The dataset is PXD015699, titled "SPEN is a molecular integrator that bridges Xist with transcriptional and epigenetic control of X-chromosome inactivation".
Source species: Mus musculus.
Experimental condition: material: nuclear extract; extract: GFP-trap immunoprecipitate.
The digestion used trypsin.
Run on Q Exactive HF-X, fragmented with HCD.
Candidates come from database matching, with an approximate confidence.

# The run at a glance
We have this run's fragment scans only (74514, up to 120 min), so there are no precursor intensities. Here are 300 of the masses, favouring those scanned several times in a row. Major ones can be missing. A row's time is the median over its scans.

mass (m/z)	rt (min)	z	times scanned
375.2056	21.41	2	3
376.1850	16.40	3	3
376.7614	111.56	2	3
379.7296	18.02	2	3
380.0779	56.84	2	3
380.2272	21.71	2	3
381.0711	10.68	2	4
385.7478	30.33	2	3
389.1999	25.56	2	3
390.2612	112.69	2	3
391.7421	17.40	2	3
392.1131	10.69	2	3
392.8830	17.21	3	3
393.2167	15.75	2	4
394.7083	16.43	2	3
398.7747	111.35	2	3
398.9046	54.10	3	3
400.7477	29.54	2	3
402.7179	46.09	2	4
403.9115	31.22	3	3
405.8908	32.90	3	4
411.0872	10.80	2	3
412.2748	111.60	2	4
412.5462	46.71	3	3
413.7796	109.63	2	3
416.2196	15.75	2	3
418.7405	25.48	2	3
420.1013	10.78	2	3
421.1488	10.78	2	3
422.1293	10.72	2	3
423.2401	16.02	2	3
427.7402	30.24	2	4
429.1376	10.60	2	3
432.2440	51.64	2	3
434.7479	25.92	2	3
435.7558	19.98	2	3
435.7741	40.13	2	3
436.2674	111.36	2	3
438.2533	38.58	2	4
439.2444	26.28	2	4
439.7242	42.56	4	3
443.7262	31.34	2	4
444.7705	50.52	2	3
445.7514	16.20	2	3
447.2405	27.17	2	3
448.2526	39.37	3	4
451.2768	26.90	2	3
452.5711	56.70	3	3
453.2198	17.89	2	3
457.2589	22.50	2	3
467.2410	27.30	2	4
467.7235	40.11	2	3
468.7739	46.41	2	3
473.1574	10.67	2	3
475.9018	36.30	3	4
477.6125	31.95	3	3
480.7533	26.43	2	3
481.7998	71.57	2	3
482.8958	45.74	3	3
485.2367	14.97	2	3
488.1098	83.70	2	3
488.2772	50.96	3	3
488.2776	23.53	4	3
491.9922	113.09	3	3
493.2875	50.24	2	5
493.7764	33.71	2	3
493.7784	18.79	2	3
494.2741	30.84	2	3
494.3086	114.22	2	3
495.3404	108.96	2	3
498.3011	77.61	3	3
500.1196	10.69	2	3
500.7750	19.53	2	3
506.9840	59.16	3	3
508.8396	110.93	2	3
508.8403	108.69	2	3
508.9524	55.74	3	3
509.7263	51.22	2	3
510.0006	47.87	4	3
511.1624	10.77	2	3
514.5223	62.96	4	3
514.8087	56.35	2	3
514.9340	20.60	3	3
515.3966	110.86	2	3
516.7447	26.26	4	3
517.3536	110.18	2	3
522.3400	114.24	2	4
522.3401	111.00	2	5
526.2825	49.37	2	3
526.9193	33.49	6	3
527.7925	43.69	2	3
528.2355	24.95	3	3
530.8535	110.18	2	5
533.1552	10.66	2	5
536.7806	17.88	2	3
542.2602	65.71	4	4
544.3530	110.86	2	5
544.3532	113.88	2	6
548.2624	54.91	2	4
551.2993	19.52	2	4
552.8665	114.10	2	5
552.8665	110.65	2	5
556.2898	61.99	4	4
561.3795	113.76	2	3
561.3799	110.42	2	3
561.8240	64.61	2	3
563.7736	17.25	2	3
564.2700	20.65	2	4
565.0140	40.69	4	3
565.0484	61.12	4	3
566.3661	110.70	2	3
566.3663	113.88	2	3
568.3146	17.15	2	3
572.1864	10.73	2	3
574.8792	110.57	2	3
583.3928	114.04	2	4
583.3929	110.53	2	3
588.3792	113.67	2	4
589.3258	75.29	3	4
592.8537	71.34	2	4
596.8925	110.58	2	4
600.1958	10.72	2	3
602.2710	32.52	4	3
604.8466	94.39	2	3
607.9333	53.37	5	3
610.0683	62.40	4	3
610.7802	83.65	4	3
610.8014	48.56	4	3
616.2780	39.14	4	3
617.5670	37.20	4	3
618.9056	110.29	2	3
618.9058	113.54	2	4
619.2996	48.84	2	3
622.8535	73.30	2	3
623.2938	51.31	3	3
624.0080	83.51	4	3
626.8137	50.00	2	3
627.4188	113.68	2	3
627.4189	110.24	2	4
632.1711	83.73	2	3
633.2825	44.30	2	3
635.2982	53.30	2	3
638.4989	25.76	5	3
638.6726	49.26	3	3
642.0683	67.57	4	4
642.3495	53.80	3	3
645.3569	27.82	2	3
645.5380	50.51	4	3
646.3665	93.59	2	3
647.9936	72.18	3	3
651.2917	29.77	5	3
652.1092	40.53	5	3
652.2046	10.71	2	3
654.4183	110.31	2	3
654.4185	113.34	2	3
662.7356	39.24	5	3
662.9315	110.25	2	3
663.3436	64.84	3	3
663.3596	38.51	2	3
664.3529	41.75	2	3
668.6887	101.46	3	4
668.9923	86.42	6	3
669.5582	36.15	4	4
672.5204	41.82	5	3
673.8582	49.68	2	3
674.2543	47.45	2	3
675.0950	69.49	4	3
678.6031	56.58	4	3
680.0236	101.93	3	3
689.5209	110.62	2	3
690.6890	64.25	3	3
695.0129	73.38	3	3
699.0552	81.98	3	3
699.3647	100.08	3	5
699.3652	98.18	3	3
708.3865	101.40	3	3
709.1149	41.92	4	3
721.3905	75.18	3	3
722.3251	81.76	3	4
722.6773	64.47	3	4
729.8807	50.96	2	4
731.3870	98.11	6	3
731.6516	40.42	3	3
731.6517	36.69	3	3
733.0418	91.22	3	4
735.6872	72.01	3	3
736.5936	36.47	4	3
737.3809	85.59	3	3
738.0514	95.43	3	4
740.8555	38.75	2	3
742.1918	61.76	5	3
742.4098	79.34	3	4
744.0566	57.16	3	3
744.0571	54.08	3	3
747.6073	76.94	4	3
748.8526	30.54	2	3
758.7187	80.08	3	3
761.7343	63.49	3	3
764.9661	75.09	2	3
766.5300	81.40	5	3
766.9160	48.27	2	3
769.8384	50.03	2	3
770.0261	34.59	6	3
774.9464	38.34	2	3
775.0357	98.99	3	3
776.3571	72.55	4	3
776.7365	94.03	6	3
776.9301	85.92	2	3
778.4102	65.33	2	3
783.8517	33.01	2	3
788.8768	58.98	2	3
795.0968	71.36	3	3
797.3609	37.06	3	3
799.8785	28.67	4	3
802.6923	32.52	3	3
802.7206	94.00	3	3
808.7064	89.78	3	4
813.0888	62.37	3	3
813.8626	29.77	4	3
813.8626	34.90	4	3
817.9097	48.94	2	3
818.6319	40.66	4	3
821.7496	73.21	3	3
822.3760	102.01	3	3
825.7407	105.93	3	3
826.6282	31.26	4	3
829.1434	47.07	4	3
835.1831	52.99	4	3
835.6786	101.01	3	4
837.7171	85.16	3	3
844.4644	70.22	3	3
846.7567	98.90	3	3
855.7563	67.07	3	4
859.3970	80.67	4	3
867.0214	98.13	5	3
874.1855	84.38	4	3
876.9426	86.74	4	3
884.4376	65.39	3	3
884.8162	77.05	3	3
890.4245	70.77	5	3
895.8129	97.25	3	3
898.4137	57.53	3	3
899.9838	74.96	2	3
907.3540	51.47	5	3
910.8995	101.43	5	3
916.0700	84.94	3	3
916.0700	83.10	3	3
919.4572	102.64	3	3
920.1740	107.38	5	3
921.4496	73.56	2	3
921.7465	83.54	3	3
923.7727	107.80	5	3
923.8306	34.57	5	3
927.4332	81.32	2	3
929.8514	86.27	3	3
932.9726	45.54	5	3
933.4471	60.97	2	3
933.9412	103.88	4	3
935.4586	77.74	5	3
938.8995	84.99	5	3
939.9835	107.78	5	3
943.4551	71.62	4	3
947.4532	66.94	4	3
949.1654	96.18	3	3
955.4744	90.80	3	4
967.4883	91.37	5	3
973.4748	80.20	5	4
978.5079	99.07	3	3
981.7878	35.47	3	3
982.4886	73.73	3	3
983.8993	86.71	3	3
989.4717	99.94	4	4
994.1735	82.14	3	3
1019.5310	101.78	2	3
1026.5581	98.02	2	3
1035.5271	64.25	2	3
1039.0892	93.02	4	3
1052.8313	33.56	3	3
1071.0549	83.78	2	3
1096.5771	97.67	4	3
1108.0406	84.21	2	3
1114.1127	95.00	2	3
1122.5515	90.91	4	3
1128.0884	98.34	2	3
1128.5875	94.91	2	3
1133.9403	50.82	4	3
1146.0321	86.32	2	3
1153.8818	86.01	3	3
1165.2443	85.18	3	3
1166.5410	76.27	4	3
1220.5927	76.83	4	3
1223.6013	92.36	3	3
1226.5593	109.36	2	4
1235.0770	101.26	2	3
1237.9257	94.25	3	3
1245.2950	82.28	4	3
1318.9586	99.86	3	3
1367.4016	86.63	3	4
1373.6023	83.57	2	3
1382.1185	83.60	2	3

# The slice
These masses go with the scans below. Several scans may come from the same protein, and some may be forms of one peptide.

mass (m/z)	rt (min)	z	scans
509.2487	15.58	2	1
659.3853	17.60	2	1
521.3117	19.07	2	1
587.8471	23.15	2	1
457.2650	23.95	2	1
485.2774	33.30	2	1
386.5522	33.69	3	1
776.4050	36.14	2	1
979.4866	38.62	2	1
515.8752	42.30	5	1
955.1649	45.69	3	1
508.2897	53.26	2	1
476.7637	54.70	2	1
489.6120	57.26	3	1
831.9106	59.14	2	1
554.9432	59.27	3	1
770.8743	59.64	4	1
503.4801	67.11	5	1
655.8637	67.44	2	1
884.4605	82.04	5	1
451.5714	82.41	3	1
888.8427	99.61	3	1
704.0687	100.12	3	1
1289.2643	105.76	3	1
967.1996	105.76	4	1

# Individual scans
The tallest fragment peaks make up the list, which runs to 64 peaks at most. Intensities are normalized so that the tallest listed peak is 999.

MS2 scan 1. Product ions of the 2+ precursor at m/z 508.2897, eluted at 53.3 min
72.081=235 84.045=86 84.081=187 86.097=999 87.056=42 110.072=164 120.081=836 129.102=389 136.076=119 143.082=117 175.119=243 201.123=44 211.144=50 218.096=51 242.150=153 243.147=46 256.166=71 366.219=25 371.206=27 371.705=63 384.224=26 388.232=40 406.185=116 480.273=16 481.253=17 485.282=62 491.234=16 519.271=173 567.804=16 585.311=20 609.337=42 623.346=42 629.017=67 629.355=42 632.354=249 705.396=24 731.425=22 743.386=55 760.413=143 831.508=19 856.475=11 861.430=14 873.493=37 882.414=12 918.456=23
Proposed peptide: AALQLLCQR
ID confidence: confident, 99%
Ions assigned:
84.05  Imm-Q-NH3
86.10  Imm-L/I
143.08  b2
175.12  y1
242.15  int. LQ
256.17  b3
384.22  b4
406.19  y3
519.27  y4
632.35  y5
743.39  y6-NH3
760.41  y6
856.48  y7-NH3
873.49  y7

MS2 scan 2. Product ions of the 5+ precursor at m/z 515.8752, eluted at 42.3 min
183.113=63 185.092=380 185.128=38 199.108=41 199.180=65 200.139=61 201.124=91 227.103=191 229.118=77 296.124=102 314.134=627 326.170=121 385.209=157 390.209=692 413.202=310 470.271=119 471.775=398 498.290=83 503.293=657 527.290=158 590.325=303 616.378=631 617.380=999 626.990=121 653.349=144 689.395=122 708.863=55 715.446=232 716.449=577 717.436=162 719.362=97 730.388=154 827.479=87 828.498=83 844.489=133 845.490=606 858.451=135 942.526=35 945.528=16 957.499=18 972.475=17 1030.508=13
Proposed peptide: no peptide assigned
Seems to contain ions of: SPEVLLGSAR/2 at m/z 514.79, with b2 185.09, b3 314.13, y4 390.21, b4 413.20, y5 503.29, y6 616.38, y7 715.45, y8 844.49

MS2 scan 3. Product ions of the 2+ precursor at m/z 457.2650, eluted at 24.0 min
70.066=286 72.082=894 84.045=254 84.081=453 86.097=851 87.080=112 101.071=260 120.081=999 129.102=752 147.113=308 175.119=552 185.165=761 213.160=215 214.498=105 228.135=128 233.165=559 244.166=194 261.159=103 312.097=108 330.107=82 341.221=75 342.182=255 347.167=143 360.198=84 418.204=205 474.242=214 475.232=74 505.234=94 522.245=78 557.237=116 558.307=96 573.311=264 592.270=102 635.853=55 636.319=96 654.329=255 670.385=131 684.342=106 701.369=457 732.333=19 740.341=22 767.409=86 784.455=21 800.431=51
Proposed peptide: LVQVNGQR
ID confidence: confident, 99%
Ions assigned:
72.08  Imm-V
84.05  Imm-Q-NH3
86.10  Imm-L/I
101.07  Imm-Q
175.12  y1
185.17  a2
213.16  b2
228.14  int. VQ
341.22  b3
360.20  y3
474.24  y4
573.31  y5
684.34  y6-NH3
701.37  y6
800.43  y7

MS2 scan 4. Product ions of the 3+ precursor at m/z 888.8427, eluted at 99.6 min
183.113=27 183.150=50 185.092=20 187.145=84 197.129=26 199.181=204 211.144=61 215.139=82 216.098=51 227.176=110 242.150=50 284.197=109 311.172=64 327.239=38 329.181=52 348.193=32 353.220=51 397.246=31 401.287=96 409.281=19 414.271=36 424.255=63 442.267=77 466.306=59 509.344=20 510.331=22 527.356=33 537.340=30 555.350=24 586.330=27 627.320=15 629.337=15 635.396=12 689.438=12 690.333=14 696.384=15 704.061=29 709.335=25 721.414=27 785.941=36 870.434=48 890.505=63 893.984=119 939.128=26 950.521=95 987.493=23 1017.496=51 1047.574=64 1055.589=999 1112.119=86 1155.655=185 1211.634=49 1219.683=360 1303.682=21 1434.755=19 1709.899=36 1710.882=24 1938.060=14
Proposed peptide: LLGASLPLLSEEQLQLVMRGDLIR
ID confidence: probable, 90%
Ions assigned:
183.15  int. LP-CO
199.18  a2
211.14  int. LP
216.10  int. GAS
227.18  b2
242.15  int. QL
284.20  b3
329.18  int. LGAS
401.29  y3
414.27  a5
424.26  b5-H2O
442.27  b5
527.36  a6
537.34  b6-H2O
555.35  b6
721.41  y12(2+)
785.94  y13(2+)
893.98  y15(2+)
950.52  y16(2+)
1055.59  y18(2+)
1112.12  y19(2+)
1155.66  y20(2+)
1219.68  y22(2+)

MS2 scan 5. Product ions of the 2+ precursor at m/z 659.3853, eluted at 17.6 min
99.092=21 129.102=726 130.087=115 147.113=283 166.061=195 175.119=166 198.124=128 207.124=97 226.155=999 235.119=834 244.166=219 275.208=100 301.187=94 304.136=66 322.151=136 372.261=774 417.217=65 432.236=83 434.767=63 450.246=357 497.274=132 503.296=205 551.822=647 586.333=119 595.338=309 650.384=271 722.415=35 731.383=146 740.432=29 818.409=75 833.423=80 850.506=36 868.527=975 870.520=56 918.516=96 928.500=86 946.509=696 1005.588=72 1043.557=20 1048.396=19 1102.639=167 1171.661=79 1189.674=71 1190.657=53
Proposed peptide: KSPHPQSALPKK
ID confidence: confident, 99%
Ions assigned:
129.10  y1-H2O
130.09  y1-NH3
147.11  y1
198.12  b2-H2O
207.12  int. PH-CO
226.16  int. PK
235.12  int. PH
275.21  y2
322.15  int. SPH
372.26  y3
417.22  b8(2+)
432.24  b4-H2O
434.77  y8(2+)
450.25  b4
497.27  int. PQSAL
503.30  y9(2+)
551.82  y10(2+)
586.33  b11(2+)
595.34  y11(2+)
650.38  prec-H2O(2+)
833.42  b8
868.53  y8
918.52  a9
928.50  b9-H2O
946.51  b9
1005.59  y9
1043.56  b10
1102.64  y10
1171.66  b11
1189.67  y11

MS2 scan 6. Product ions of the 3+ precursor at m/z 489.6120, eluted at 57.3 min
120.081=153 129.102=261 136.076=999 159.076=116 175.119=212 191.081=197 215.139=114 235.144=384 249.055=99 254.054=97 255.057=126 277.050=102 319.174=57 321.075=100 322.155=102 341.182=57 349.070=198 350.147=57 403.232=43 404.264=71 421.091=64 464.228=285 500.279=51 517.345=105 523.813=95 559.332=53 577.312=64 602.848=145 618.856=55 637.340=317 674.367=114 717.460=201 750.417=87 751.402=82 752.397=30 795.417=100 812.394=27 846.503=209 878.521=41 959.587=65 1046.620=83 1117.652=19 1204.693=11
Proposed peptide: VYSASLESLLTKR
ID confidence: confident, 99%
Ions assigned:
136.08  Imm-Y
159.08  int. SA
175.12  y1
215.14  int. LT
235.14  a2
404.26  y3
517.35  y4
523.81  y9(2+)
559.33  y10(2+)
602.85  y11(2+)
717.46  y6
846.50  y7
959.59  y8
1046.62  y9
1117.65  y10
1204.69  y11

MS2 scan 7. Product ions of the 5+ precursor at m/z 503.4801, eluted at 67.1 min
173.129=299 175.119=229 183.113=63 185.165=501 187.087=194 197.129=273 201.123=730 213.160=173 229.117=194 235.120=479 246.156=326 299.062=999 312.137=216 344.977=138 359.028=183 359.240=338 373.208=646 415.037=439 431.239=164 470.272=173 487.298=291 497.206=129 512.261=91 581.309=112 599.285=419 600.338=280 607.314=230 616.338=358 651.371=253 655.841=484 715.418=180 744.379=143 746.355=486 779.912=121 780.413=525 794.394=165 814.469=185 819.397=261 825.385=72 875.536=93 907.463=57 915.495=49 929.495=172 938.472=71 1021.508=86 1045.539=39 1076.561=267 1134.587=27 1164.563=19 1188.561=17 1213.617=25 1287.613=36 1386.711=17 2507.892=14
Proposed peptide: LVSLVDHLHLEKDEAVVEQIAR
ID confidence: probable, 90%
Ions assigned:
175.12  y1
185.17  a2
213.16  b2
246.16  y2
359.24  y3
470.27  y4-NH3
487.30  y4
600.34  b16(3+)
616.34  y5
715.42  y6
780.41  b21(3+)
814.47  y7
1386.71  y12

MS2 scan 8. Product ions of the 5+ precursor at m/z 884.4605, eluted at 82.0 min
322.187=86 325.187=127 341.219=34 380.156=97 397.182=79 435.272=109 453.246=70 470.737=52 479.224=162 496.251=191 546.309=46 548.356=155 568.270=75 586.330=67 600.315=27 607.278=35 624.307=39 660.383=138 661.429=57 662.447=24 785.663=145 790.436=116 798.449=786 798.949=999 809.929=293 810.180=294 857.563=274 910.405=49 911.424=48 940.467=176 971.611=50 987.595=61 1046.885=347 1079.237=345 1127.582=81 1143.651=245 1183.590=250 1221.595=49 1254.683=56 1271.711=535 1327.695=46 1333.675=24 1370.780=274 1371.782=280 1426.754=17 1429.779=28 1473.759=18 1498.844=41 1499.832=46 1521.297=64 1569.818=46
Proposed peptide: KYGGPPPGWVGSPPPSGSEVYIGRLPQDVYEHQLIPLFQR
ID confidence: possible, 60%
Ions assigned:
470.74  b9(2+)
546.31  y4-NH3
600.32  b6
660.38  y5
940.47  b9
1046.89  y27(3+)
1079.24  y28(3+)
1183.59  b12
1426.75  y11-NH3
1521.30  y26(2+)
Likely interfering peptide: GNPQVQDGNPVILLFR/2 at m/z 883.98, with y2 322.19, b4 397.18, y3 435.27, b5 496.25, y4 548.36, b6 624.31, y7 857.56, b9 910.41, y8 971.61, y10 1143.65, y11 1271.71, y12 1370.78, y13 1498.84

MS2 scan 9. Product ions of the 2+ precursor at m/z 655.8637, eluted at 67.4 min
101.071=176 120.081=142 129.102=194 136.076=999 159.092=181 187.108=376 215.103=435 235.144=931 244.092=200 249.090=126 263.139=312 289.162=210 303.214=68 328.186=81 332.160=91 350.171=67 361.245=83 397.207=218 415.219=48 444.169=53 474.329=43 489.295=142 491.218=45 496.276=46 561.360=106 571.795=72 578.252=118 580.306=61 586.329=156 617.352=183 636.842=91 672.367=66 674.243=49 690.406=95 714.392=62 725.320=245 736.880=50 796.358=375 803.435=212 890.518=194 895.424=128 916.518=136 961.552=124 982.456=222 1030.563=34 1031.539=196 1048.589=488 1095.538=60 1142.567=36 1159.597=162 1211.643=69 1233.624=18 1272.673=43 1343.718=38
Compared with scan 6, this peptide measures about 156.10 Da lighter. Shifted by that mass: that scan's y4 to 361.25 (y3 here), y6 to 561.36 (y5 here), y7 to 690.41 (y6 here), y9 to 890.52 (y8 here), y10 to 961.55 (y9 here).
Proposed peptide: VYSASLESLLTK
ID confidence: confident, 99%
Ions assigned:
129.10  y1-H2O
136.08  Imm-Y
235.14  a2
263.14  b2
332.16  b3-H2O
350.17  b3
361.25  y3
474.33  y4
561.36  y5
690.41  y6
890.52  y8
961.55  y9
1048.59  y10
1211.64  y11
Likely interfering peptide: M[Oxidation]TDQEAIQDLWQWRK/3 at m/z 655.32, with b2 249.09, y2 303.21, y3 489.30, y4 617.35, y5 803.44, y6 916.52, y7 1031.54, y8 1159.60, y10 1343.72

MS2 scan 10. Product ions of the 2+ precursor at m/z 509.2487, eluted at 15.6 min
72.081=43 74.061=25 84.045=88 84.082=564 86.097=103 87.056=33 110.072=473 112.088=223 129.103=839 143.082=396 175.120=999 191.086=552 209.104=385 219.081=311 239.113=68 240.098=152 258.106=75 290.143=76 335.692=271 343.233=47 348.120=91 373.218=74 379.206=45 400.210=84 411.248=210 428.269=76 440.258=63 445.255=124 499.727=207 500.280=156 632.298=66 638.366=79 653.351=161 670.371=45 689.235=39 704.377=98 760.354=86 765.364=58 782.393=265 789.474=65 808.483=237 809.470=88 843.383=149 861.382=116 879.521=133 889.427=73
Proposed peptide: SMEQNPRR
ID confidence: probable, 85%
Ions assigned:
84.05  Imm-E-H2O
87.06  Imm-N
112.09  Imm-R-NH3
175.12  y1
191.09  a2
219.08  b2
335.69  y5(2+)
348.12  b3
400.21  y6(2+)
411.25  y3-NH3
428.27  y3
653.35  y5-NH3
670.37  y5
782.39  y6-NH3
843.38  b7

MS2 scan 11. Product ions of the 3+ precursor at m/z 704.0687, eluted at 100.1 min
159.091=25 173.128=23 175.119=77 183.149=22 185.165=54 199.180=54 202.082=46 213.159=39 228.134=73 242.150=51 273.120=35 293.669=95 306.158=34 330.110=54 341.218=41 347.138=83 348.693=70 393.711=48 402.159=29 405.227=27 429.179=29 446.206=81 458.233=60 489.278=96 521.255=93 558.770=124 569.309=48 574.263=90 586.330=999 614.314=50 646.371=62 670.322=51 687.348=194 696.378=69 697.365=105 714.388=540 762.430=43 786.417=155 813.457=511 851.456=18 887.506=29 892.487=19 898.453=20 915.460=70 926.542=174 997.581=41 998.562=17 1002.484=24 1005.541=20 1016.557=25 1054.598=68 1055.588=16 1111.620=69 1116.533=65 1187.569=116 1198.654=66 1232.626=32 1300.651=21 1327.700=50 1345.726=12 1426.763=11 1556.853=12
Proposed peptide: LLGASLPLLSEEQLQLVMR
ID confidence: probable, 90%
Ions assigned:
175.12  y1
199.18  a2
306.16  y2
405.23  y3
646.37  y5
887.51  y7
1016.56  y8
1232.63  y10
1327.70  y11-H2O
1345.73  y11

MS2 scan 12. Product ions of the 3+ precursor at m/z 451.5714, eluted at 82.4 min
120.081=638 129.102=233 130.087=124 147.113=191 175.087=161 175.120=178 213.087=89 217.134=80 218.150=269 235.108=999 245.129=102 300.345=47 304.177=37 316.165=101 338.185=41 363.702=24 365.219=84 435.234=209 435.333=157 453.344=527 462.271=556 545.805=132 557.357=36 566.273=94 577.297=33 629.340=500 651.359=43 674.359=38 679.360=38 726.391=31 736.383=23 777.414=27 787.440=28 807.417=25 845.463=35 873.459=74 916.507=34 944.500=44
Proposed peptide: DFFRLPDPFAK
ID confidence: confident, 99%
Ions assigned:
120.08  Imm-F
129.10  y1-H2O
130.09  y1-NH3
147.11  y1
213.09  int. PD
217.13  int. PF-CO
218.15  y2
235.11  a2
245.13  int. PF
304.18  int. FR
316.17  int. PFA
365.22  y3
462.27  y4
545.81  y9(2+)
566.27  b4
577.30  y5
651.36  a5
674.36  y6
679.36  b5
787.44  y7

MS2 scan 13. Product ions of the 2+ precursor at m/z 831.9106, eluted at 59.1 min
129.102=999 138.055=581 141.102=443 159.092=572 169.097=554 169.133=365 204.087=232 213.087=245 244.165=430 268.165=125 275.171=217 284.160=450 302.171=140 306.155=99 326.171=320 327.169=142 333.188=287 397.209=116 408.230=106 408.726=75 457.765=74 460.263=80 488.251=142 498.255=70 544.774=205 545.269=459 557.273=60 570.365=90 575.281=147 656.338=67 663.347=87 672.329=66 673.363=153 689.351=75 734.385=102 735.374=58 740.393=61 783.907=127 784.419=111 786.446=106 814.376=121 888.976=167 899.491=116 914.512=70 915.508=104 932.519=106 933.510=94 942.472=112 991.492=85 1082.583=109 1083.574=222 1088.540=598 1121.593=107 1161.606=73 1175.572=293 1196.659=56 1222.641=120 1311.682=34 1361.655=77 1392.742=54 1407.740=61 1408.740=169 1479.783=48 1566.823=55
Proposed peptide: TSLWSPGAEAGTMVKQ
ID confidence: probable, 90%
Ions assigned:
159.09  Imm-W
275.17  y2
284.16  b3-H2O
302.17  b3
488.25  b4
544.77  y11(2+)
557.27  b5-H2O
575.28  b5
663.35  y6
672.33  b6
734.39  y7
991.49  y10
1088.54  y11
1175.57  y12
1361.66  y13
Likely interfering peptide: APVETAQPAHPSPVSVSMKPDLPSPLSSQAAPK/4 at m/z 831.18, with b2 169.10, y2 244.17, b3 268.17, b4 397.21, b5 498.26, y11 1082.58, y14 1407.74

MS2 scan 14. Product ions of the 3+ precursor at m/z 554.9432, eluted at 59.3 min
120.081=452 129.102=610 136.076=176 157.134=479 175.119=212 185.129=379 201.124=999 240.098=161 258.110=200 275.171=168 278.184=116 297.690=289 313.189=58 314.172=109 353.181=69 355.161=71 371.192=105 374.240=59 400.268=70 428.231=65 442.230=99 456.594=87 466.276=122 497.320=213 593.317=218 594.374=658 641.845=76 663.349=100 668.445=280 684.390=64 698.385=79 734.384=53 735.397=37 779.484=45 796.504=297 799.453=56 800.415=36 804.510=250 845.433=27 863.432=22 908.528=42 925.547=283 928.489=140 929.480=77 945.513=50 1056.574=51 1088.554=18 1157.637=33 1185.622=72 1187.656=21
Same neutral mass as scan 13, in a different charge state and at about the same time. The peaks in common include that scan's y2, y6, y7 and y11.
Proposed peptide: TSLWSPGAEAGTMVKQ
ID confidence: probable, 90%
Ions assigned:
275.17  y2
374.24  y3
663.35  y6
734.38  y7
863.43  y8
1088.55  y11
Likely interfering peptide: ALEQLPLAVR/2 at m/z 555.34, with y1 175.12, b2 185.13, b3 314.17, b4 442.23, y6 668.45, y7 796.50, y8 925.55

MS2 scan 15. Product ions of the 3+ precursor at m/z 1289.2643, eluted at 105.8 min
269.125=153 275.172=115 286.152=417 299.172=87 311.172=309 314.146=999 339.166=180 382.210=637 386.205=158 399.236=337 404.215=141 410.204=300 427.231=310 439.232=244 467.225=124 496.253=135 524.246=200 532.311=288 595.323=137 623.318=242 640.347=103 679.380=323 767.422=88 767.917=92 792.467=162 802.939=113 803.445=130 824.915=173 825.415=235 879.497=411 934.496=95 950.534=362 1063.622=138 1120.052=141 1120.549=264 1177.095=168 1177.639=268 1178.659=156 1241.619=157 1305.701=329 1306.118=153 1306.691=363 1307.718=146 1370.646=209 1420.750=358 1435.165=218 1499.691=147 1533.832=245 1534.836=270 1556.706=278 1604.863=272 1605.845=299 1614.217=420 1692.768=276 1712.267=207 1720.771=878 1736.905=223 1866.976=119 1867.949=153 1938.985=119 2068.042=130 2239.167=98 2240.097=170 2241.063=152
Proposed peptide: AGNALGGVDNEEEEELGDEAMMALDQNLASLFKEQK
ID confidence: confident, 99%
Ions assigned:
275.17  y2
286.15  a4
299.17  int. NAL
314.15  b4
386.21  y3-H2O
399.24  a5
404.22  y3
410.20  b5-NH3
427.23  b5
467.23  b6-NH3
524.25  b7-NH3
532.31  y4
623.32  b8-NH3
640.35  b8
679.38  y5
767.42  y13(2+)
767.92  y13(2+) M+1
792.47  y6
802.94  y14(2+)
803.45  y14(2+) M+1
879.50  y7
950.53  y8
1063.62  y9
1120.05  y20(2+)
1120.55  y20(2+) M+1
1420.75  y12
1533.83  y13
1534.84  y13 M+1
1604.86  y14

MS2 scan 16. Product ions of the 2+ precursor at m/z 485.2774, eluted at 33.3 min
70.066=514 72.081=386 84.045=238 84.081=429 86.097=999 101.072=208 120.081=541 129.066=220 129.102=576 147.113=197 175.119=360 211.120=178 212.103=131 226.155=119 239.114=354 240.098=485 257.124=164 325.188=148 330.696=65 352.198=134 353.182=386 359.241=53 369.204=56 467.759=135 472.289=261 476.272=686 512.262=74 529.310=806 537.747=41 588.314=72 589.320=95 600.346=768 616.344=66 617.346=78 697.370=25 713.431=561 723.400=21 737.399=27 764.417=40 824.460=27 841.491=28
Proposed peptide: QQLAGPSLR
ID confidence: confident, 99%
Ions assigned:
70.07  Imm-P
84.05  Imm-Q-NH3
86.10  Imm-L/I
101.07  a1
129.07  int. AG
175.12  y1
239.11  b2-H2O
240.10  b2-NH3
257.12  b2
352.20  b3-H2O
353.18  b3-NH3
472.29  y4
476.27  prec-H2O(2+)
529.31  y5
600.35  y6
713.43  y7
824.46  y8-NH3
841.49  y8

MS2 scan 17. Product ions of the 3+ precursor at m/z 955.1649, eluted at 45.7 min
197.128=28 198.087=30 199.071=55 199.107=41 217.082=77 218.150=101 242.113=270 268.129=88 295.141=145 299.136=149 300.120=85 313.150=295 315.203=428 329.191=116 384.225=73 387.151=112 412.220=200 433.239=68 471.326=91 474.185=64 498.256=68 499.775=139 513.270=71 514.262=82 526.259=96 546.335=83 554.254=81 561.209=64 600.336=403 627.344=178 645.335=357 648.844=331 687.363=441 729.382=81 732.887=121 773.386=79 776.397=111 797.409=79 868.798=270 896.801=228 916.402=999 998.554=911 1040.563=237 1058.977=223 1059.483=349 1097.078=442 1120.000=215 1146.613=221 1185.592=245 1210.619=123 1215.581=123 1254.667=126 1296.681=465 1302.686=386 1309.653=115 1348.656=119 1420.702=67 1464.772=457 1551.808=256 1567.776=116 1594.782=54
Proposed peptide: ASTPSQVNGITGAKSPAPSNPTLSPSTPAK
ID confidence: probable, 90%
Ions assigned:
199.11  int. TP
218.15  y2
242.11  b3-H2O
295.14  int. PSQ-H2O
299.14  int. PSN
313.15  int. PSQ
315.20  y3
384.23  int. VNGI
412.22  int. PSQV
499.78  y10(2+)
526.26  int. PSQVN
554.25  b6-H2O
600.34  y6
648.84  y13(2+)
687.36  y7
732.89  y15(2+)
776.40  y16(2+)
868.80  y27(3+)
998.55  y10
1097.08  y23(2+)
1146.61  y24(2+)
1296.68  y13
1302.69  y27(2+)
1464.77  y15
1551.81  y16

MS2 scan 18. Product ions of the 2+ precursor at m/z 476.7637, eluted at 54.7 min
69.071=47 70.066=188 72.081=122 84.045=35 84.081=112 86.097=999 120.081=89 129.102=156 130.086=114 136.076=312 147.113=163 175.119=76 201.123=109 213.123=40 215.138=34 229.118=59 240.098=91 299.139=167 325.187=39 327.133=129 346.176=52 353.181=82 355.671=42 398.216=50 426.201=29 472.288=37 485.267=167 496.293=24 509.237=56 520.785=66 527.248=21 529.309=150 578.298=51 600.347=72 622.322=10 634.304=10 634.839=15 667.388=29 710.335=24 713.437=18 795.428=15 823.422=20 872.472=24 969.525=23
Against scan 16, the neutral mass is about 17.03 Da lighter. The peaks in common include that scan's y1, y4, y5, y6 and y7. Shifted by that mass: scan 16's b2 to 240.10.
Proposed peptide: [Gln->pyro-Glu]-QQLAGPSLR
ID confidence: confident, 99%
Ions assigned:
70.07  Imm-P
84.05  a1
86.10  Imm-L/I
175.12  y1
201.12  int. SL
240.10  b2
325.19  a3
353.18  b3
472.29  y4
529.31  y5
578.30  b6
600.35  y6
713.44  y7
Likely interfering peptide: YYVTIIDAPGHRDFIK/4 at m/z 477.76, with y1 147.11, b2 327.13, b3 426.20, b4 527.25, y7 872.47, y8 969.53

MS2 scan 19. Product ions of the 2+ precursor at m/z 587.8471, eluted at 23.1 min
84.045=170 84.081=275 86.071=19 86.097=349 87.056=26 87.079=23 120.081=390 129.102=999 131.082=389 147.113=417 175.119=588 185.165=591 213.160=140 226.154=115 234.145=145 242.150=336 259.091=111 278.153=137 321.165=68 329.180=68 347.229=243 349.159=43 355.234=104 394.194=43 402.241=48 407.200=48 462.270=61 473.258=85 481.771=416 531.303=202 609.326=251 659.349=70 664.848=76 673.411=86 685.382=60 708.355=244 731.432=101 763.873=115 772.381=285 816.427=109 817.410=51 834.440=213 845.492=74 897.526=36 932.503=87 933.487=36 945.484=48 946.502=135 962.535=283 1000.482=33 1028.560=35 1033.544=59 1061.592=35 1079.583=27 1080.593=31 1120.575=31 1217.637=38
Proposed peptide: LVKDKEALMK
ID confidence: confident, 99%
Ions assigned:
84.05  Imm-E-H2O
84.08  Imm-K-NH3
86.10  Imm-L/I
129.10  y1-H2O
147.11  y1
185.17  a2
213.16  b2
278.15  y2
329.18  int. KEA
462.27  y4
473.26  y8-NH3(2+)
481.77  y8(2+)
531.30  y9(2+)
816.43  y7-H2O
817.41  y7-NH3
834.44  y7
962.54  y8
1061.59  y9

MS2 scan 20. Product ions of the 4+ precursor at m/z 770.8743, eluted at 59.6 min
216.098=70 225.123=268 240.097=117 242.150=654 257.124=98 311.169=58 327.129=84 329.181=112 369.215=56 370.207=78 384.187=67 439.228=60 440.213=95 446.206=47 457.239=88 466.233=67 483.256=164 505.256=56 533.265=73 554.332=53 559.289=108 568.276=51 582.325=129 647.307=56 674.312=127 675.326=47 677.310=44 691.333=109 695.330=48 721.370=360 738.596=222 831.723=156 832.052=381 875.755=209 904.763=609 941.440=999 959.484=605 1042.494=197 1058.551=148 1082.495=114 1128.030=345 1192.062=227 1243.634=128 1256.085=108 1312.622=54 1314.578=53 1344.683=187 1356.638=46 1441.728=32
Proposed peptide: LQQSLQQGNHSSGSNRLYDLYWQAMR
ID confidence: probable, 90%
Ions assigned:
225.12  b2-NH3
242.15  b2
311.17  int. QSL-H2O
329.18  int. QSL
370.21  b3
439.23  b4-H2O
440.21  b4-NH3
457.24  b4
505.26  y4
674.31  y5-NH3
691.33  y5
695.33  y17(3+)
1042.49  y17(2+)
1082.50  y8
1128.03  y19(2+)
1192.06  y20(2+)
1256.09  y21(2+)
1312.62  y22(2+)

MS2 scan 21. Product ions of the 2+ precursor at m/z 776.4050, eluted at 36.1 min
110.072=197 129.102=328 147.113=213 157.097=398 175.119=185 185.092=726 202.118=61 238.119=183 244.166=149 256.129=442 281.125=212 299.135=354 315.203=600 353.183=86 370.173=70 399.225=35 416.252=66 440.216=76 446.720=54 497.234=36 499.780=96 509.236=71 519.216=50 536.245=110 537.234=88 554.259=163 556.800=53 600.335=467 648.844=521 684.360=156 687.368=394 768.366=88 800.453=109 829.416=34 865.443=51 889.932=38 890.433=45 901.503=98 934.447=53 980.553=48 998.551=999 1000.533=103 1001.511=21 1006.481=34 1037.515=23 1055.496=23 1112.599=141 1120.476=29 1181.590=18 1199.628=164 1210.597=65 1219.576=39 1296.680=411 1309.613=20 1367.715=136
Compared with scan 17, this peptide measures about 1311.68 Da lighter. Shared peaks include that scan's y3, y6, y7, y10, y10(2+), y13 and y13(2+).
Proposed peptide: SPAPSNPTLSPSTPAK
ID confidence: confident, 99%
Ions assigned:
129.10  y1-H2O
147.11  y1
157.10  a2
185.09  b2
238.12  b3-H2O
256.13  b3
281.13  int. PSN-H2O
299.14  int. PSN
315.20  y3
353.18  b4
370.17  int. APSN
399.23  y4-NH3
416.25  y4
440.22  b5
497.23  int. PSNPT
499.78  y10(2+)
536.25  b6-H2O
537.23  b6-NH3
554.26  b6
556.80  y11(2+)
600.34  y6
648.84  y13(2+)
684.36  y14(2+)
687.37  y7
800.45  y8
865.44  b9
901.50  y9
998.55  y10
1112.60  y11
1199.63  y12
1296.68  y13
1367.72  y14

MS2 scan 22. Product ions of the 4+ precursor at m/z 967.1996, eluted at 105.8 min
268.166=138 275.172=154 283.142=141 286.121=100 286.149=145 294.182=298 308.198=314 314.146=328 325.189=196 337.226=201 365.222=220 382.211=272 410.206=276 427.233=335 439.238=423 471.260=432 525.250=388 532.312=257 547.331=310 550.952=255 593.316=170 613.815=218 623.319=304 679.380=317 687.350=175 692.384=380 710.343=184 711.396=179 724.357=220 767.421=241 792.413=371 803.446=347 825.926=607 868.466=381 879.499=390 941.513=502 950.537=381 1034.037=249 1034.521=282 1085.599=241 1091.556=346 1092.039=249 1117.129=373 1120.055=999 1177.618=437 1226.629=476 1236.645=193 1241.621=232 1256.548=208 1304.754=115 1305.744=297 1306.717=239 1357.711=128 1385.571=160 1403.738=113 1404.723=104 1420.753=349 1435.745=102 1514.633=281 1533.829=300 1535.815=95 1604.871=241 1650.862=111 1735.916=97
Same neutral mass as scan 15, at another charge and at about the same time. Shared peaks include that scan's y5, y7, y8, y12, y13, y13(2+), y14 and y20(2+).
Proposed peptide: AGNALGGVDNEEEEELGDEAMMALDQNLASLFKEQK
ID confidence: probable, 90%
Ions assigned:
275.17  y2
314.15  b4
410.21  b5-NH3
427.23  b5
532.31  y4
623.32  b8-NH3
679.38  y5
767.42  y13(2+)
868.47  y15(2+)
879.50  y7
950.54  y8
1120.06  y20(2+)
1256.55  b13
1403.74  y12-NH3
1420.75  y12
1514.63  b15
1533.83  y13
1604.87  y14
1735.92  y15

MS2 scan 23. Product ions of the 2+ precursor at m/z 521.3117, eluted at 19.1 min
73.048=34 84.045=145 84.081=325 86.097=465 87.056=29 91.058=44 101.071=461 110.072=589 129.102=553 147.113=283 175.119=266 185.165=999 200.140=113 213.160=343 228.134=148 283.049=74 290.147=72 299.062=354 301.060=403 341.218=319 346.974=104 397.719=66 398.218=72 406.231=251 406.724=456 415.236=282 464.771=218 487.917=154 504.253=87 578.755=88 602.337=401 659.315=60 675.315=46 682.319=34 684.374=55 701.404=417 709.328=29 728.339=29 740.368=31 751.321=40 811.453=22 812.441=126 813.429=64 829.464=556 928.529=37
Compared with scan 3, the neutral mass is about 128.09 Da heavier. Shared peaks include that scan's b2 and b3. Moved by the same mass: that scan's y4 to 602.34 (y5 here), y5 to 701.40 (y6 here), y6 to 829.46 (y7 here), y7 to 928.53 (y8 here).
Proposed peptide: LVQVNGQRK
ID confidence: confident, 99%
Ions assigned:
84.05  Imm-Q-NH3
84.08  Imm-K-NH3
86.10  Imm-L/I
87.06  Imm-N
101.07  Imm-Q
129.10  y1-H2O
147.11  y1
185.17  a2
200.14  int. VQ-CO
213.16  b2
228.13  int. VQ
341.22  b3
406.72  y7-NH3(2+)
415.24  y7(2+)
464.77  y8(2+)
602.34  y5
684.37  y6-NH3
701.40  y6
812.44  y7-NH3
829.46  y7
928.53  y8

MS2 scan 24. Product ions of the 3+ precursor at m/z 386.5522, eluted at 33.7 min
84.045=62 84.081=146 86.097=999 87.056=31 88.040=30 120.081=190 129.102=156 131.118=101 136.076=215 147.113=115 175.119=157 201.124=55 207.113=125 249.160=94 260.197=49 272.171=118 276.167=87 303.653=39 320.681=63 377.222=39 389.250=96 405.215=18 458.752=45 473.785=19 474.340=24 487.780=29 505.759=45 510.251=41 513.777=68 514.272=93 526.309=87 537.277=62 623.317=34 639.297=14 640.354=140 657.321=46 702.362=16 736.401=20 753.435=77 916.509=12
Proposed peptide: IQYLNHITR
ID confidence: confident, 99%
Ions assigned:
84.05  Imm-Q-NH3
86.10  Imm-L/I
87.06  Imm-N
136.08  Imm-Y
175.12  y1
276.17  y2
320.68  y5(2+)
377.22  y6(2+)
389.25  y3
405.22  b3
458.75  y7(2+)
513.78  y8-H2O(2+)
514.27  y8-NH3(2+)
526.31  y4
640.35  y5
736.40  y6-NH3
753.44  y6
916.51  y7

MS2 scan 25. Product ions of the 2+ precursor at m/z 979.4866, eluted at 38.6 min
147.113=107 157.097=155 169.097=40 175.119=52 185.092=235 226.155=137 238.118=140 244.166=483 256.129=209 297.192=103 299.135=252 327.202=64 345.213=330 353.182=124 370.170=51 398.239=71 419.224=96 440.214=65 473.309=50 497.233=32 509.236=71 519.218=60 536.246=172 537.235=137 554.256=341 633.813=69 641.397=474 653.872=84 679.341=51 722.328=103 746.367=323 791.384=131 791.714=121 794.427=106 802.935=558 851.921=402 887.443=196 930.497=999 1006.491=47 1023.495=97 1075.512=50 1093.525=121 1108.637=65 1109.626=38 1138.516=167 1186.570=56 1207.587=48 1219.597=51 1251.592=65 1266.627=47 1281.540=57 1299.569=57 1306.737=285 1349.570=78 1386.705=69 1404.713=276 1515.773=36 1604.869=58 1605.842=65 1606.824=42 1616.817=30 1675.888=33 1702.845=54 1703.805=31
Against scan 21, the neutral mass is about 406.16 Da heavier. Shared peaks include scan 21's b2, b3, b4, b5, b6 and y1. Shifted by that mass, divided by the ion's charge: scan 21's y6 to 1006.49 (y9 here), y7 to 1093.53 (y10 here), y10 to 1404.71 (y13 here), y13 to 1702.85 (y16 here), y13(2+) to 851.92 (y16(2+) here).
Proposed peptide: SPAPSNPTLSPST[Phospho]PAKTPK
ID confidence: possible, 60%
Close rivals: SPAPSNPTLSPS[Phospho]TPAKTPK [unlikely, 25%]; SPAPSNPTLS[Phospho]PSTPAKTPK [unlikely, 5%]
Too few site-determining ions to place the modification firmly.
Ions assigned (top candidate):
147.11  y1
157.10  a2
169.10  int. PA
185.09  b2
226.16  y2-H2O
238.12  b3-H2O
244.17  y2
256.13  b3
297.19  int. PAK
299.14  int. PSN
327.20  y3-H2O
345.21  y3
353.18  b4
370.17  int. APSN
398.24  int. PAKT
440.21  b5
473.31  y4
497.23  int. PSNPT
536.25  b6-H2O
537.24  b6-NH3
554.26  b6
641.40  y6
653.87  y13-H3PO4(2+)
802.94  y16-H3PO4(2+)
851.92  y16(2+)
887.44  y17(2+)
930.50  prec-H3PO4(2+)
1006.49  y9
1075.51  y10-H2O
1093.53  y10
1108.64  y11-H3PO4
1219.60  b13-H3PO4
1299.57  b13-H2O
1306.74  y13-H3PO4
1386.71  y13-H2O
1404.71  y13
1515.77  b16-H3PO4
1604.87  y16-H3PO4
1616.82  b17-H3PO4
1675.89  y17-H3PO4
1702.85  y16

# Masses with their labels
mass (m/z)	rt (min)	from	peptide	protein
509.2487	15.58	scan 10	SMEQNPRR	Mybbp1a
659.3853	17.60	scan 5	KSPHPQSALPKK	Mybbp1a
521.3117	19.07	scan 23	LVQVNGQRK	Dnd1
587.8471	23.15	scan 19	LVKDKEALMK	Mybbp1a
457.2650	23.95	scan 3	LVQVNGQR	Dnd1
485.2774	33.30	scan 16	QQLAGPSLR	Dnd1
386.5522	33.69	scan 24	IQYLNHITR	Smurf2
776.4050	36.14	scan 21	SPAPSNPTLSPSTPAK	Mybbp1a
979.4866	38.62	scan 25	SPAPSNPTLSPST[Phospho]PAKTPK (site uncertain)	Mybbp1a
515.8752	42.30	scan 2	not assigned	-
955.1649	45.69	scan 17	ASTPSQVNGITGAKSPAPSNPTLSPSTPAK	Mybbp1a
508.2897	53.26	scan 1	AALQLLCQR	Dnd1
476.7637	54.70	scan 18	[Gln->pyro-Glu]-QQLAGPSLR	Dnd1
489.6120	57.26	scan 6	VYSASLESLLTKR	Mybbp1a
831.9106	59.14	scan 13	TSLWSPGAEAGTMVKQ	Dnd1
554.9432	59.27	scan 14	TSLWSPGAEAGTMVKQ	Dnd1
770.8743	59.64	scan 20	LQQSLQQGNHSSGSNRLYDLYWQAMR	Mybbp1a
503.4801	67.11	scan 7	LVSLVDHLHLEKDEAVVEQIAR	Mybbp1a
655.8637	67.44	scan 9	VYSASLESLLTK	Mybbp1a
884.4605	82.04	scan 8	KYGGPPPGWVGSPPPSGSEVYIGRLPQDVYEHQLIPLFQR (uncertain)	Dnd1, if the peptide is right
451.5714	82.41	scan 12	DFFRLPDPFAK	Smurf2 (or a close relative)
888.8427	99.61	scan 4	LLGASLPLLSEEQLQLVMRGDLIR	Mybbp1a
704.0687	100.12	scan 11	LLGASLPLLSEEQLQLVMR	Mybbp1a
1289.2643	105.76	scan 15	AGNALGGVDNEEEEELGDEAMMALDQNLASLFKEQK	Mybbp1a
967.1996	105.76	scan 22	AGNALGGVDNEEEEELGDEAMMALDQNLASLFKEQK	Mybbp1a

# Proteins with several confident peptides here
- Scans 1, 3, 13, 14, 16, 18 and 23: 5 peptides of Dead end protein homolog 1 (Dnd1, Q6VY05). These scans cover residues 33-41, 226-234, 257-265 and 337-352 of its 352 residues. Scan 8 may belong here too.
- Scans 4, 5, 6, 7, 9, 10, 11, 15, 17, 19, 20, 21, 22 and 25: 13 peptides of Myb-binding protein 1A (Mybbp1a, Q7TPV4). These scans cover residues 147-156, 306-329, 454-475, 625-632, 765-800, 972-984, 1116-1141, 1230-1262 and 1302-1313 of its 1344 residues.
- Scans 12 and 24: 2 peptides of E3 ubiquitin-protein ligase SMURF2 (Smurf2, A2A5Z6). These scans cover residues 28-38 and 173-181 of its 748 residues. 1 of the peptides could also come from a close relative.